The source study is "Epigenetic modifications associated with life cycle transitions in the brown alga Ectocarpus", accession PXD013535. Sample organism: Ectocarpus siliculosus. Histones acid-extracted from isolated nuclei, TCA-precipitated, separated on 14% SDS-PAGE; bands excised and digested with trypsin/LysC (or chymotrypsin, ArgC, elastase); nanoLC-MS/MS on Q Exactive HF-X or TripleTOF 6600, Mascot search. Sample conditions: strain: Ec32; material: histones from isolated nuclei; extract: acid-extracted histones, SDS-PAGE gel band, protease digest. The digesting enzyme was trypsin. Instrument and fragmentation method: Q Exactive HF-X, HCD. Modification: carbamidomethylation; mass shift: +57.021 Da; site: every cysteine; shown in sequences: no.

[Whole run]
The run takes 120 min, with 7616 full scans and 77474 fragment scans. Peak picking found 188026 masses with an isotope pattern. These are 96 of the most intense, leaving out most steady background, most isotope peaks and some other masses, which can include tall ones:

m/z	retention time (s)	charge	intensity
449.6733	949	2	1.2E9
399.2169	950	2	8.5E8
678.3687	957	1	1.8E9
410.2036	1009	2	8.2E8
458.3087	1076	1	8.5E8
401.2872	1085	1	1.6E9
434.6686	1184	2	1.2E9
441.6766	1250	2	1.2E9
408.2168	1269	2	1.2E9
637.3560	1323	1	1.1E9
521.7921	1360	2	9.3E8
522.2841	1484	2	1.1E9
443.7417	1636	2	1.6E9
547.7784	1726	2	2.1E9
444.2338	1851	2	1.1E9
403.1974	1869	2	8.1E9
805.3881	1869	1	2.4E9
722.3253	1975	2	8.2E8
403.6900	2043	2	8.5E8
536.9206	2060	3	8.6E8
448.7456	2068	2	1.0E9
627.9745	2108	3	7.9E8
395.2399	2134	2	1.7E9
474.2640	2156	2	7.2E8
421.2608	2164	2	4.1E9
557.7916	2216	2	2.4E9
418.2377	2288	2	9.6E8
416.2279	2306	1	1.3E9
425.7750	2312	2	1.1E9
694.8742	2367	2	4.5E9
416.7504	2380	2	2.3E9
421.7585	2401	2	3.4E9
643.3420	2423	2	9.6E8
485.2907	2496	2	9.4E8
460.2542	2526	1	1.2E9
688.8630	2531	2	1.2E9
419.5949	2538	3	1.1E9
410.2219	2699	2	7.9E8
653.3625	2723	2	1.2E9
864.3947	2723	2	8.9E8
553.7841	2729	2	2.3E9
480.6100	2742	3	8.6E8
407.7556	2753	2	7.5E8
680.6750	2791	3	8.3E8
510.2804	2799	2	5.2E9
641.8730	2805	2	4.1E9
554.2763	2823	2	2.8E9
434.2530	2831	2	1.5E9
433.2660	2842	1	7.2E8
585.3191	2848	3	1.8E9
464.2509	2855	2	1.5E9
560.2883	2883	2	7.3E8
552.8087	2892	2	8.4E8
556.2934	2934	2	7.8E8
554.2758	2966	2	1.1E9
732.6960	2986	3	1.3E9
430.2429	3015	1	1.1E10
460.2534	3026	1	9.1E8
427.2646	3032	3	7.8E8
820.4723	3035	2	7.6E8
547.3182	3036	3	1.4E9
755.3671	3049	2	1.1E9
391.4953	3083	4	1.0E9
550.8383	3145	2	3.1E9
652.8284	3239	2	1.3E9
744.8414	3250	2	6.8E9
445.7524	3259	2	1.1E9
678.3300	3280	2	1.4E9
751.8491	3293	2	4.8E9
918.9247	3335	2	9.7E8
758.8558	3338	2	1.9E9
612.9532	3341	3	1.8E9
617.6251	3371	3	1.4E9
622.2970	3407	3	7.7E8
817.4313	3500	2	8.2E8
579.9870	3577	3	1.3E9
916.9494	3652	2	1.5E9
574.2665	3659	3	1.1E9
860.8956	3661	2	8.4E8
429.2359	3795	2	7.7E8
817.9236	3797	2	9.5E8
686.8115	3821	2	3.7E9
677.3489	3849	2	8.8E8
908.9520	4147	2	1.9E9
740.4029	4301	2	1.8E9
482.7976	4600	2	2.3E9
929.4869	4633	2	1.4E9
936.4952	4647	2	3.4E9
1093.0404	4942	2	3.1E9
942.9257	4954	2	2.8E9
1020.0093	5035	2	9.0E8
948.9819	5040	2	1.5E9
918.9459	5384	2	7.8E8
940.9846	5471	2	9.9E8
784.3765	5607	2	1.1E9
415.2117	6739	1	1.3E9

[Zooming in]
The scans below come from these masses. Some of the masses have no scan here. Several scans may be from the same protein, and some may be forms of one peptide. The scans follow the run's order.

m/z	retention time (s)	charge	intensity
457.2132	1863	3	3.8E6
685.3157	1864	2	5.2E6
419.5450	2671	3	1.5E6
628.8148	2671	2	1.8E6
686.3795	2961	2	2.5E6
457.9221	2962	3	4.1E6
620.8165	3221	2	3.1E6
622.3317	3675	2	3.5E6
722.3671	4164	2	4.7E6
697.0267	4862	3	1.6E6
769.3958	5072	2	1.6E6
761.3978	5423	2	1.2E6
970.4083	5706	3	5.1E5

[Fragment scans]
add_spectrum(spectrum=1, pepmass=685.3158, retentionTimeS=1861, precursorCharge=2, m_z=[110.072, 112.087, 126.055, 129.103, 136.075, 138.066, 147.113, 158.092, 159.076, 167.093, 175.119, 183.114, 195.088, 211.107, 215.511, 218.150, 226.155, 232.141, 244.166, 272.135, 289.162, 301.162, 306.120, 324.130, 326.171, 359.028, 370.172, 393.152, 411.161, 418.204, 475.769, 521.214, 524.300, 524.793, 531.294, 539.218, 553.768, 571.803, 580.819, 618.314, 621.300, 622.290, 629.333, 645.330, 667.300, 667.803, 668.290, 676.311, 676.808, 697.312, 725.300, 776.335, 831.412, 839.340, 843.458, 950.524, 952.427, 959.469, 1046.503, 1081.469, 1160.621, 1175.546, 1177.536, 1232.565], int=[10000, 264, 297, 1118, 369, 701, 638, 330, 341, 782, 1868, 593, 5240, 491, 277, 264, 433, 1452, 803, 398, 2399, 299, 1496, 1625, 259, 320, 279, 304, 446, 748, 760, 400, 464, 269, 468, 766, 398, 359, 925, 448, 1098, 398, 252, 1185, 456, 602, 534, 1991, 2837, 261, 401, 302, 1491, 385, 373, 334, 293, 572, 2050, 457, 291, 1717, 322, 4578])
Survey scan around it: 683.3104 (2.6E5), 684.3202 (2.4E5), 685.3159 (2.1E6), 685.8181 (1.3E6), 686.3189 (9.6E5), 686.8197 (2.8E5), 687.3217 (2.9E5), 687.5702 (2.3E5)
Peak identities:
- y1, 175.119
- y2, 289.162
- y3, 418.204
- y4, 531.294
- y5, 645.330
- y6, 831.412
- y7, 959.469
- y8, 1046.503
- y9, 1175.546
- y10, 1232.565
- b2, 195.088
- b3, 324.130
- b4, 411.161
- b5, 539.218
- b6, 725.300
- b7, 839.340
- b8, 952.427
- b9, 1081.469
- y1-NH3, 158.092
- y2-NH3, 272.135
- b3-H2O, 306.120
- b4-H2O, 393.152
- b5-H2O, 521.214
- a2, 167.093
- precursor-H2O^2+, 676.311
- precursor-NH3^2+, 676.808
- H immonium, 110.072
- R-NH3 immonium, 112.087
Peptide matches:
* HGESQWNLENR | very high

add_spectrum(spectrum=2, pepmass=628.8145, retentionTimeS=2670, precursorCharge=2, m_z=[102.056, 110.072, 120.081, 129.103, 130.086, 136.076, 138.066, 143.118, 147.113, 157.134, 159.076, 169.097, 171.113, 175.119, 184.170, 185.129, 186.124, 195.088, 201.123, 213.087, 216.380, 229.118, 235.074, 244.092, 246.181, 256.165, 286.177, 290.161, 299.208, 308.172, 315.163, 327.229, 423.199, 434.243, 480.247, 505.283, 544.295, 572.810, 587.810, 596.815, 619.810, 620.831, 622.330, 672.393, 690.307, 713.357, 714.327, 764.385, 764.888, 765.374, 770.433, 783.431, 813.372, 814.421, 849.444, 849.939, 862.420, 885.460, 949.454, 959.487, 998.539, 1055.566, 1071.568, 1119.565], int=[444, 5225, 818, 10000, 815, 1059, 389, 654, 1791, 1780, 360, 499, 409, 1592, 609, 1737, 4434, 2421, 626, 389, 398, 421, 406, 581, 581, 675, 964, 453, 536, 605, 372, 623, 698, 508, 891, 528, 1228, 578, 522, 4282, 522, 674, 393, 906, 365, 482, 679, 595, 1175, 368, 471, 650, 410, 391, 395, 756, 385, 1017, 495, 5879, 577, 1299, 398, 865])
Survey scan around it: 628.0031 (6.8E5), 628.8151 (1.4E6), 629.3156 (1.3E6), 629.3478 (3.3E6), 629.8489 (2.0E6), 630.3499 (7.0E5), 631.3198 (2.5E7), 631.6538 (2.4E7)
Peak identities:
- y1, 175.119
- y7, 949.454
- y9, 1119.565
- b2, 195.088
- b3, 308.172
- b4, 423.199
- y6-CH4SO, 770.433
- y7-CH4SO, 885.460
- y8-CH4SO, 998.539
- y9-CH4SO, 1055.566
- b3-H2O, 290.161
- precursor-CH4SO^2+, 596.815
- precursor-H2O^2+, 619.810
- H immonium, 110.072
Peptide matches:
* HGIDQVM[+15.9949]VWR | very high
Further peaks fit a co-eluting peptide: LGKPDEIAGMVK (2+, m/z 629.35): y1 147.113, b2 171.113, y2 246.181, b3 299.208, y4 434.243, y5 505.283, y9 959.487

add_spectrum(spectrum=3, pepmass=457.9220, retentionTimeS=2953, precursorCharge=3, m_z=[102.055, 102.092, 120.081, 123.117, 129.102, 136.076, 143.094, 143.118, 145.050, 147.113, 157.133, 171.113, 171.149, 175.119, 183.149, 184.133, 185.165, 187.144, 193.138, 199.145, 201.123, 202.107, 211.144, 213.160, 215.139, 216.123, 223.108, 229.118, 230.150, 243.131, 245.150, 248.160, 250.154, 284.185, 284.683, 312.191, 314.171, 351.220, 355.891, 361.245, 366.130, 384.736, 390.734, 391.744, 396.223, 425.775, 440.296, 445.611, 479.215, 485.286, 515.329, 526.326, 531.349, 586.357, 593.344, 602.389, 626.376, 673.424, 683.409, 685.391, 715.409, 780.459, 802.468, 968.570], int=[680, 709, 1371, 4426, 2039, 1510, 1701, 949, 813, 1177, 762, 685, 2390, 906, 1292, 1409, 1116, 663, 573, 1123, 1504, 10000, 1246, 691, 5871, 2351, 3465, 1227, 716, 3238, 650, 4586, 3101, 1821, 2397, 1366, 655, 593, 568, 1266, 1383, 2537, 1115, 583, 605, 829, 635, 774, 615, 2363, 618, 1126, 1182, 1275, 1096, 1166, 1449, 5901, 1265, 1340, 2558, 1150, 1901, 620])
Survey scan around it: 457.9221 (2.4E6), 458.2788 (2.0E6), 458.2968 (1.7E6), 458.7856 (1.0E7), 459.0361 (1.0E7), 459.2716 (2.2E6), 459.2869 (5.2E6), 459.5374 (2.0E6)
Peak identities:
- y1, 147.113
- y5, 586.357
- y6, 683.409
- y7, 780.459
- y7^2+, 390.734
- b3, 366.130
- b4, 479.215
- y1-H2O, 129.102
- a2, 223.108
- Y immonium, 136.076
Peptide matches:
* SYDILPPPVDKK | high
Further peaks fit a co-eluting peptide: LEAAGLTLK (2+, m/z 458.28): b3 314.171, y3 361.245, y5 531.349, y6 602.389, y7 673.424, y8 802.468

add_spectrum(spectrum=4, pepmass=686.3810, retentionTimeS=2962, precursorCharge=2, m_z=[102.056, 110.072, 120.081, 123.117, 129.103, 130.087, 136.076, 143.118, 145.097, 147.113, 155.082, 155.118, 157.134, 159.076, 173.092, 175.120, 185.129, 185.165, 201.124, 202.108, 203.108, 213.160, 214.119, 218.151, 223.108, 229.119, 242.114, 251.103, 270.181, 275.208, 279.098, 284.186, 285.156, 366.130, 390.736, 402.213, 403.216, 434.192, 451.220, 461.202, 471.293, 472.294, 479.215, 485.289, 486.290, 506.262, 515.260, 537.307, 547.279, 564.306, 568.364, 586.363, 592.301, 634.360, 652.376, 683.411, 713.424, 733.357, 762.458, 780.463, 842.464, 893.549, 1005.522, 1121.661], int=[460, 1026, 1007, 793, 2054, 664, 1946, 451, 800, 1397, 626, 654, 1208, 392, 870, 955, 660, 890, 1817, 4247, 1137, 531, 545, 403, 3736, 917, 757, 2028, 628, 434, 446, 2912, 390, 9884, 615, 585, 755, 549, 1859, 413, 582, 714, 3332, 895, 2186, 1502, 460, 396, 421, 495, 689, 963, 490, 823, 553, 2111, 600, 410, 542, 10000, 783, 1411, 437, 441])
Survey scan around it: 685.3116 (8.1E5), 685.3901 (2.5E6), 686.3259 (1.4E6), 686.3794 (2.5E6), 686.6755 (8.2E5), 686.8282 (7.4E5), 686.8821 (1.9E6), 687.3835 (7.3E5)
Same neutral mass as scan 3, at another charge and at about the same time. Shared peaks include scan 3's b3, b4, y1, y5, y6, y7 and y7^2+.
Peak identities:
- y1, 147.113
- y2, 275.208
- y5, 586.363
- y6, 683.411
- y7, 780.463
- y7^2+, 390.736
- y8, 893.549
- y10, 1121.661
- b2, 251.103
- b3, 366.130
- b4, 479.215
- b5, 592.301
- y1-H2O, 129.103
- y1-NH3, 130.087
- y4-H2O, 471.293
- y7-H2O, 762.458
- b4-H2O, 461.202
- a2, 223.108
- a4, 451.220
- a5, 564.306
- internal DI-CO, 201.124
- internal DI, 229.119
- internal YD, 279.098
- internal PPPVD, 506.262
- internal PPVDK, 537.307
- internal PPPVDK, 634.360
- Y immonium, 136.076
Peptide matches:
* SYDILPPPVDKK | very high

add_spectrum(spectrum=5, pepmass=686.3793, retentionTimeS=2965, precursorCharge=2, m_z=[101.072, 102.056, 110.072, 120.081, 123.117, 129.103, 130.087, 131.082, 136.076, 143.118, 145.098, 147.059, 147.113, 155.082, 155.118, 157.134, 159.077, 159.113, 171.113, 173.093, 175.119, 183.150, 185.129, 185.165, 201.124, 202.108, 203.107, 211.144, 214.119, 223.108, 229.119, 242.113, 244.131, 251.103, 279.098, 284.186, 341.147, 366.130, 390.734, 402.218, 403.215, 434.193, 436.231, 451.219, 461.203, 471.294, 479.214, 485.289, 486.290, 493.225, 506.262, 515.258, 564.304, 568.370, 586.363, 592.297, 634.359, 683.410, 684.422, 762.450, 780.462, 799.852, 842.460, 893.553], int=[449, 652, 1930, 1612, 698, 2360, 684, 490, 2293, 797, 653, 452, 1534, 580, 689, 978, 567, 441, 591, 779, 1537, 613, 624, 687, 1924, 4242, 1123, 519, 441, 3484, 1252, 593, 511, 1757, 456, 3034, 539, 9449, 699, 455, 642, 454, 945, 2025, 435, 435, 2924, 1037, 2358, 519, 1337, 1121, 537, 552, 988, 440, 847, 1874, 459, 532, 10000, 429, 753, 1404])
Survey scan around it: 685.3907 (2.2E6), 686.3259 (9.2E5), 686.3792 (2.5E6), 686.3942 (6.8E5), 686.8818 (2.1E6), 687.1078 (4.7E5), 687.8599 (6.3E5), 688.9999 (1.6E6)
Same neutral mass as scan 3, at another charge and at about the same time. Recurring here: that scan's b3, b4, y1, y6, y7 and y7^2+.
Peak identities:
- y1, 147.113
- y6, 683.410
- y7, 780.462
- y7^2+, 390.734
- y8, 893.553
- b2, 251.103
- b3, 366.130
- b4, 479.214
- b5, 592.297
- y1-H2O, 129.103
- y1-NH3, 130.087
- y4-H2O, 471.294
- y7-H2O, 762.450
- b4-H2O, 461.203
- a2, 223.108
- a4, 451.219
- a5, 564.304
- internal LP-CO, 183.150
- internal DI-CO, 201.124
- internal LP, 211.144
- internal DI, 229.119
- internal DK, 244.131
- internal YD, 279.098
- internal PPPVD, 506.262
- internal PPPVDK, 634.359
- Y immonium, 136.076
Peptide matches:
* SYDILPPPVDKK | very high

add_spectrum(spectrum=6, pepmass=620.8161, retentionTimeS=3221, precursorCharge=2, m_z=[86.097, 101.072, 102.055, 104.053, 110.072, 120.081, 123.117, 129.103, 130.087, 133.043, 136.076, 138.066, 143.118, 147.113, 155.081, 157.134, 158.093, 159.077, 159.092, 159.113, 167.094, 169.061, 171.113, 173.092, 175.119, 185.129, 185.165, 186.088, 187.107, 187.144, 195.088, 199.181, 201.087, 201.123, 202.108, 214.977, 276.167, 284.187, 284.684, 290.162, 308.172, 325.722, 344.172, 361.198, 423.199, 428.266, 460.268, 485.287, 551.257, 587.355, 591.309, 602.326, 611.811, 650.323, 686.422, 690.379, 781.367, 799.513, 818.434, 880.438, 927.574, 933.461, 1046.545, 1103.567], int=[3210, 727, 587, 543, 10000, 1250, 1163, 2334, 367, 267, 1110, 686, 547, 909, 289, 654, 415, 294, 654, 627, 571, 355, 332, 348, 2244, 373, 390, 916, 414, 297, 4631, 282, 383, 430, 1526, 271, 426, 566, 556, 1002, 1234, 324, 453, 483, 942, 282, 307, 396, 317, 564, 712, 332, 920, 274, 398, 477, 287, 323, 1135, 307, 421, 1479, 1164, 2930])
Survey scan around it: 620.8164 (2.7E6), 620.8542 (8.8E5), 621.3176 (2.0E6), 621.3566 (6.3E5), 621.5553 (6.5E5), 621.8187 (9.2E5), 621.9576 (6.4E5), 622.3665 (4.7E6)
Compared with scan 2, this peptide measures about 16.00 Da lighter. Recurring here: that scan's b2, b3, b4 and y1. Shifted by that mass: scan 2's y7 to 933.461, y9 to 1103.567.
Peak identities:
- y1, 175.119
- y2, 361.198
- y3, 460.268
- y4, 591.309
- y5, 690.379
- y6, 818.434
- y7, 933.461
- y8, 1046.545
- y9, 1103.567
- b2, 195.088
- b3, 308.172
- b4, 423.199
- b5, 551.257
- b6, 650.323
- b7, 781.367
- b8, 880.438
- y1-NH3, 158.093
- y2-NH3, 344.172
- b3-H2O, 290.162
- a2, 167.094
- precursor-H2O^2+, 611.811
- internal GI-CO, 143.118
- internal GI, 171.113
- L/I immonium, 86.097
- Q immonium, 101.072
- M immonium, 104.053
- H immonium, 110.072
- W immonium, 159.092
Peptide matches:
* HGIDQVMVWR | very high

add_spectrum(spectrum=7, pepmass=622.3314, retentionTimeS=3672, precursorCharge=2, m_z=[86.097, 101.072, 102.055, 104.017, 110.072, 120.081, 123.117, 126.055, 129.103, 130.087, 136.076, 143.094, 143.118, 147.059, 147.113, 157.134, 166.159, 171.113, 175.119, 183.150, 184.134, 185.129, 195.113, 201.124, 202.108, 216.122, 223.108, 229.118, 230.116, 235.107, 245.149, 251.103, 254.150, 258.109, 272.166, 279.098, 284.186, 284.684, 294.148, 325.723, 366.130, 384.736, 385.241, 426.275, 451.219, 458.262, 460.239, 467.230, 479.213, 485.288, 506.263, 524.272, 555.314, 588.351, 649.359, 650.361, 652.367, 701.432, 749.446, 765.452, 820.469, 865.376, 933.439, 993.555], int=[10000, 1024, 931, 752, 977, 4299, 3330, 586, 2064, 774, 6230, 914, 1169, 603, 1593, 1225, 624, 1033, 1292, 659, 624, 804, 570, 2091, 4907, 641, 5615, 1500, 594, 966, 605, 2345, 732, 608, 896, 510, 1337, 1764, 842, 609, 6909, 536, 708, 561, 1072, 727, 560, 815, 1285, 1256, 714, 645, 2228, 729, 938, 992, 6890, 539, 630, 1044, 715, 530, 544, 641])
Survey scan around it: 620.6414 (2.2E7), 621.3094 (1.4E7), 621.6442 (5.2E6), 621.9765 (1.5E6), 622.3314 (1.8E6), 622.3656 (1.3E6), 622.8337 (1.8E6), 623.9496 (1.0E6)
Compared with scan 5, the neutral mass is about 128.10 Da lighter. Shared peaks include scan 5's b2, b3, b4 and y1. Shifted by that mass: scan 5's y6 to 555.314 (y5 here), y7 to 652.367 (y6 here), y8 to 765.452 (y7 here).
Peak identities:
- y1, 147.113
- y4, 458.262
- y5, 555.314
- y6, 652.367
- y7, 765.452
- y9, 993.555
- b2, 251.103
- b3, 366.130
- b4, 479.213
- y1-H2O, 129.103
- y1-NH3, 130.087
- a2, 223.108
- a4, 451.219
- internal PP, 195.113
- internal DI-CO, 201.124
- internal DI, 229.118
- internal YD, 279.098
- internal PPPVD, 506.263
- L/I immonium, 86.097
- Y immonium, 136.076
Peptide matches:
* SYDILPPPVDK | very high

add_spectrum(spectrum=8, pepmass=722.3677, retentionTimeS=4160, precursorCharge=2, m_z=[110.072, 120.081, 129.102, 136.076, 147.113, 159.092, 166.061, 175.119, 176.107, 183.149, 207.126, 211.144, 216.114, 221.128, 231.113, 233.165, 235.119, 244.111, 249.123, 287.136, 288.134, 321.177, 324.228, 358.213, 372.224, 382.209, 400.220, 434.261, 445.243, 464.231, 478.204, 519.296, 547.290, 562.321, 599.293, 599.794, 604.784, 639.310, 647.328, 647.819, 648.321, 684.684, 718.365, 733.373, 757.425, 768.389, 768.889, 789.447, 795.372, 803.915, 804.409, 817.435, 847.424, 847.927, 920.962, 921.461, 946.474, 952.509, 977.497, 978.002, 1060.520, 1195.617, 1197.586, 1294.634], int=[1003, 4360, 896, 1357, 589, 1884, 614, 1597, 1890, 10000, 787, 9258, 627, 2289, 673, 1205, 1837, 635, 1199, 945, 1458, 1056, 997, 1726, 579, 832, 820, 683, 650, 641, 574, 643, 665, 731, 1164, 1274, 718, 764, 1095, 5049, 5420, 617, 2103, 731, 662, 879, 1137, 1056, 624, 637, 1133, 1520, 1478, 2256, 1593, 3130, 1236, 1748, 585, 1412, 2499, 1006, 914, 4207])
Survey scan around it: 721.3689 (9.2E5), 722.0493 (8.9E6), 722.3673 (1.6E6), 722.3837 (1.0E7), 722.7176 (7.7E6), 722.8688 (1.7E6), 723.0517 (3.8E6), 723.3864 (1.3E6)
Peak identities:
- y1, 147.113
- y3, 321.177
- y4, 434.261
- y5, 562.321
- y7, 789.447
- y8, 952.509
- y10, 1195.617
- b2, 249.123
- y1-H2O, 129.102
- b2-H2O, 231.113
- b3-H2O, 288.134
- a2, 221.128
- F immonium, 120.081
- Y immonium, 136.076
- W immonium, 159.092
Peptide matches:
* FTGWYNIQLSSK | very high
Further peaks fit a co-eluting peptide: IPLFSAAGLPHNEVAAQICR (3+, m/z 722.05): y1 175.119, b2 211.144, b3 324.228, y5 647.328, y6 718.365, b8 757.425, y7 817.435, y8 946.474, y9 1060.520, y10 1197.586, y11 1294.634

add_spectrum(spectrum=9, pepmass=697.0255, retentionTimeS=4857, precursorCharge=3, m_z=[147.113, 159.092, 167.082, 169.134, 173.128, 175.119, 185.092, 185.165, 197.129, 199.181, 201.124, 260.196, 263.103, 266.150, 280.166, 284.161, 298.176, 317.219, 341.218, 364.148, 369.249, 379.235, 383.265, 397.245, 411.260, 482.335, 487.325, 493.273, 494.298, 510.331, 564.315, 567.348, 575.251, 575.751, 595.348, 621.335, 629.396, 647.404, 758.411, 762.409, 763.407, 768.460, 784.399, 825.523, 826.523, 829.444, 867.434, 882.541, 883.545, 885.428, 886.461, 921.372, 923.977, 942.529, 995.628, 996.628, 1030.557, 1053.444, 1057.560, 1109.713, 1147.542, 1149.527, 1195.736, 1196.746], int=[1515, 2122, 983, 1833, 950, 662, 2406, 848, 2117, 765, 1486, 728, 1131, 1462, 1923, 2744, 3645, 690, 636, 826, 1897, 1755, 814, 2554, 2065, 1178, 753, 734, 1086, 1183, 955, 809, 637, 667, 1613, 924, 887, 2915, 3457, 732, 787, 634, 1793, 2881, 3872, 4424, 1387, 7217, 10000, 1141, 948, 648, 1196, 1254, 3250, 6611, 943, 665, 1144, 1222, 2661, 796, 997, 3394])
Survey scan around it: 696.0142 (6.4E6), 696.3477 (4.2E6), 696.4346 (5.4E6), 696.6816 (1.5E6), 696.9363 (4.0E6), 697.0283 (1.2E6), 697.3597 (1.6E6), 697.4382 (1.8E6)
Peak identities:
- y1, 147.113
- y2, 260.196
- y4, 494.298
- y5, 595.348
- y5^2+, 298.176
- y6, 758.411
- y7, 829.444
- y8, 942.529
- y9, 1057.560
- b4, 493.273
- b5, 564.315
- b6, 621.335
- b7, 784.399
- b10, 1147.542
- b8-H2O, 867.434
- a2, 199.181
- internal TFD, 364.148
Peptide matches:
* LIHEAGYTFDIAYTSFLK | very high

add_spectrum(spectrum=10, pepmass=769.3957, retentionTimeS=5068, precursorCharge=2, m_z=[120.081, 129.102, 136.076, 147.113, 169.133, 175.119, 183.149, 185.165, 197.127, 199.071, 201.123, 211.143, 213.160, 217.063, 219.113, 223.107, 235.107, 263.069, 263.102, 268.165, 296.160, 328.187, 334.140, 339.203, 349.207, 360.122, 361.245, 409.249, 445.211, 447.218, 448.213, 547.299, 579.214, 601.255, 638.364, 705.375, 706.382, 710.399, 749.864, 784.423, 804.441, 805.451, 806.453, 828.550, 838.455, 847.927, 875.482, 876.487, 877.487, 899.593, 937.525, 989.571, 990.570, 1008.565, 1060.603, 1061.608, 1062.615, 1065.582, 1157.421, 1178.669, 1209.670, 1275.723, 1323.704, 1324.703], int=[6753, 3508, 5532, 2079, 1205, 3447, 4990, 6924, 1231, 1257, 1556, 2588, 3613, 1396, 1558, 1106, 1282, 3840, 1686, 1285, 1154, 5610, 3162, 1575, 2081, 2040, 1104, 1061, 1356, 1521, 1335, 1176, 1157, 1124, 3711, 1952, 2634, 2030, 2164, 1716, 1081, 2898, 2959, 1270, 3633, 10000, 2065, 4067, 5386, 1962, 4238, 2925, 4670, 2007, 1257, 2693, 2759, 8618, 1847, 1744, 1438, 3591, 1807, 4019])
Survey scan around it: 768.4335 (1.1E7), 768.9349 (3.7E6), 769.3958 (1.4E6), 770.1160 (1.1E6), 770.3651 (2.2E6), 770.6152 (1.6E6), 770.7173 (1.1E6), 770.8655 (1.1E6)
Peak identities:
- y1, 175.119
- y5, 710.399
- y6, 838.455
- y7, 937.525
- y8, 1008.565
- y9, 1065.582
- y10, 1178.669
- y11, 1275.723
- y11^2+, 638.364
- b2, 263.069
- b3, 360.122
- b2-CH4SO, 199.071
- internal PLG, 268.165
- internal PLGA, 339.203
- F immonium, 120.081
Peptide matches:
* M[+15.9949]DPLGAVQFQFLR | very high

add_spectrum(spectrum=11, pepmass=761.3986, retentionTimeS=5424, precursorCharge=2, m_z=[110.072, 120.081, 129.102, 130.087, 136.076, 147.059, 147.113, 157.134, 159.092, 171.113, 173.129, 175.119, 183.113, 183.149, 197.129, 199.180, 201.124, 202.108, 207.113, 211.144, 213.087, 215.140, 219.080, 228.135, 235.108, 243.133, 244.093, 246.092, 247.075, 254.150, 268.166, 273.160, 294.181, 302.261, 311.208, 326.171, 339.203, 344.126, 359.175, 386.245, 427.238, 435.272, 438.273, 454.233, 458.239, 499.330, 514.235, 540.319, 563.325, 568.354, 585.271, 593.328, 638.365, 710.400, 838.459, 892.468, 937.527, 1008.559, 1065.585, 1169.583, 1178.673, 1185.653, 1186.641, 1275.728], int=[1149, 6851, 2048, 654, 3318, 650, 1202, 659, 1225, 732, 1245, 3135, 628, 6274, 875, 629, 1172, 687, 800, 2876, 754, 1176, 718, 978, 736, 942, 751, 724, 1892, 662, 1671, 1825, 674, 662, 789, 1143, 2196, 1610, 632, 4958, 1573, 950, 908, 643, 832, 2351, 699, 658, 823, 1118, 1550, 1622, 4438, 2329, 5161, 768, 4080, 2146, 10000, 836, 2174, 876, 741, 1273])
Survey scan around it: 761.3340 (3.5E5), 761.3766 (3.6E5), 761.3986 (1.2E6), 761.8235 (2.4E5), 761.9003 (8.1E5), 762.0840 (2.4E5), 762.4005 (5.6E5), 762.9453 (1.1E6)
Compared with scan 10, this peptide measures about 15.99 Da lighter. The peaks in common include scan 10's y5, y6, y7, y8, y9, y10, y11 and y11^2+. Moved by the same mass: scan 10's b2 to 247.075, b3 to 344.126.
Peak identities:
- y1, 175.119
- y3, 435.272
- y5, 710.400
- y6, 838.459
- y7, 937.527
- y8, 1008.559
- y9, 1065.585
- y10, 1178.673
- y11, 1275.728
- y11^2+, 638.365
- b2, 247.075
- b3, 344.126
- b5, 514.235
- b6, 585.271
- a2, 219.080
- internal LG, 171.113
- internal PL-CO, 183.149
- internal PL, 211.144
- internal DP, 213.087
- internal VQ, 228.135
- internal PLG, 268.166
- internal DPL, 326.171
- internal PLGA, 339.203
- internal PLGAV, 438.273
- F immonium, 120.081
Peptide matches:
* MDPLGAVQFQFLR | very high

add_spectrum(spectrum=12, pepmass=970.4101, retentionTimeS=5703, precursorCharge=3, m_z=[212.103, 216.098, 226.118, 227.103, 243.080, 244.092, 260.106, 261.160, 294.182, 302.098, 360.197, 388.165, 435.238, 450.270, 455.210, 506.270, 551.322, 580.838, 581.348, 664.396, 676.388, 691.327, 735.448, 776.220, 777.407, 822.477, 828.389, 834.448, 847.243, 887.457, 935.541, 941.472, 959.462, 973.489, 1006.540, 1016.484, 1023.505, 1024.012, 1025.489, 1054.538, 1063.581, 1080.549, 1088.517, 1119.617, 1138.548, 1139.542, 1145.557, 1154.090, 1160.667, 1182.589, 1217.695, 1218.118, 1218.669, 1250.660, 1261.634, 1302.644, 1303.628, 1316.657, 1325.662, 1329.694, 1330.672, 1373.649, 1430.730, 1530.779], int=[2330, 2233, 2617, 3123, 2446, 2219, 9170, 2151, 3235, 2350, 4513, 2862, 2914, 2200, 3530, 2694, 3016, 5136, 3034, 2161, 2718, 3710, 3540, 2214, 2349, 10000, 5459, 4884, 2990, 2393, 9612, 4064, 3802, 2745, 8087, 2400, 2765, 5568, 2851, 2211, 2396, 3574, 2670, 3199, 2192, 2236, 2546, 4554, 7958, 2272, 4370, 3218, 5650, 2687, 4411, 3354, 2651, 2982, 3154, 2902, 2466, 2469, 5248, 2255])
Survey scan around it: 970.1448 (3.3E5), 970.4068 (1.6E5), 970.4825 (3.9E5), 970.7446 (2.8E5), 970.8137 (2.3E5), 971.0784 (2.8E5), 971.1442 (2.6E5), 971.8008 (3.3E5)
Peak identities:
- y2, 294.182
- y4, 450.270
- y5, 551.322
- y6, 664.396
- y7, 735.448
- y8, 822.477
- y9, 935.541
- y12, 1160.667
- y12^2+, 580.838
- y13, 1217.695
- b3, 302.098
- b7, 776.220
- b8, 847.243
- internal GPG, 212.103
- internal AGP, 226.118
- internal DAG, 244.092
Peptide matches:
* ADDEDDDADENDDADAGPGALSALTGVFK | high
Further peaks fit a co-eluting peptide: MQQSGAFLTSAEQVTFQLLHTAENEK (3+, m/z 970.14): b2 260.106, b3 388.165, y6 691.327, y7 828.389, y8 941.472, y12 1430.730

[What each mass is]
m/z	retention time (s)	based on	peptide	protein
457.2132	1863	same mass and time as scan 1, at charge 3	HGESQWNLENR	Phosphoglycerate mutase (D8LJG3)
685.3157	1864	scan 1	HGESQWNLENR	Phosphoglycerate mutase (D8LJG3)
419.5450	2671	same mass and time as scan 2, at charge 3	HGIDQVM[+15.9949]VWR	Phosphoglycerate mutase (D8LJG3)
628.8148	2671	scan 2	HGIDQVM[+15.9949]VWR	Phosphoglycerate mutase (D8LJG3)
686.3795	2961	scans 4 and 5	SYDILPPPVDKK	Phosphoglycerate mutase (D8LJG3)
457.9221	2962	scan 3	SYDILPPPVDKK	Phosphoglycerate mutase (D8LJG3)
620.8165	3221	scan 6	HGIDQVMVWR	Phosphoglycerate mutase (D8LJG3)
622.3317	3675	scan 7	SYDILPPPVDK	Phosphoglycerate mutase (D8LJG3)
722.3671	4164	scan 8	FTGWYNIQLSSK	Phosphoglycerate mutase (D8LJG3)
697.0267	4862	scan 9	LIHEAGYTFDIAYTSFLK	Phosphoglycerate mutase (D8LJG3)
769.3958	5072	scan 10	M[+15.9949]DPLGAVQFQFLR	Derlin (D7FKU9)
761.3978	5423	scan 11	MDPLGAVQFQFLR	Derlin (D7FKU9)
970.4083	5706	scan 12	ADDEDDDADENDDADAGPGALSALTGVFK	Derlin (D7FKU9)

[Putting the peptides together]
- Scans 1, 2, 3, 4, 5, 6, 7, 8 and 9: 6 peptides of Phosphoglycerate mutase (Esi_0254_0031, D8LJG3). These scans cover residues 40-62, 73-90, 136-145 and 147-158 of its 294 residues.
- Scans 10, 11 and 12: 2 peptides of Derlin (Esi_0149_0027, D7FKU9). These scans cover residues 79-107 and 231-243 of its 374 residues.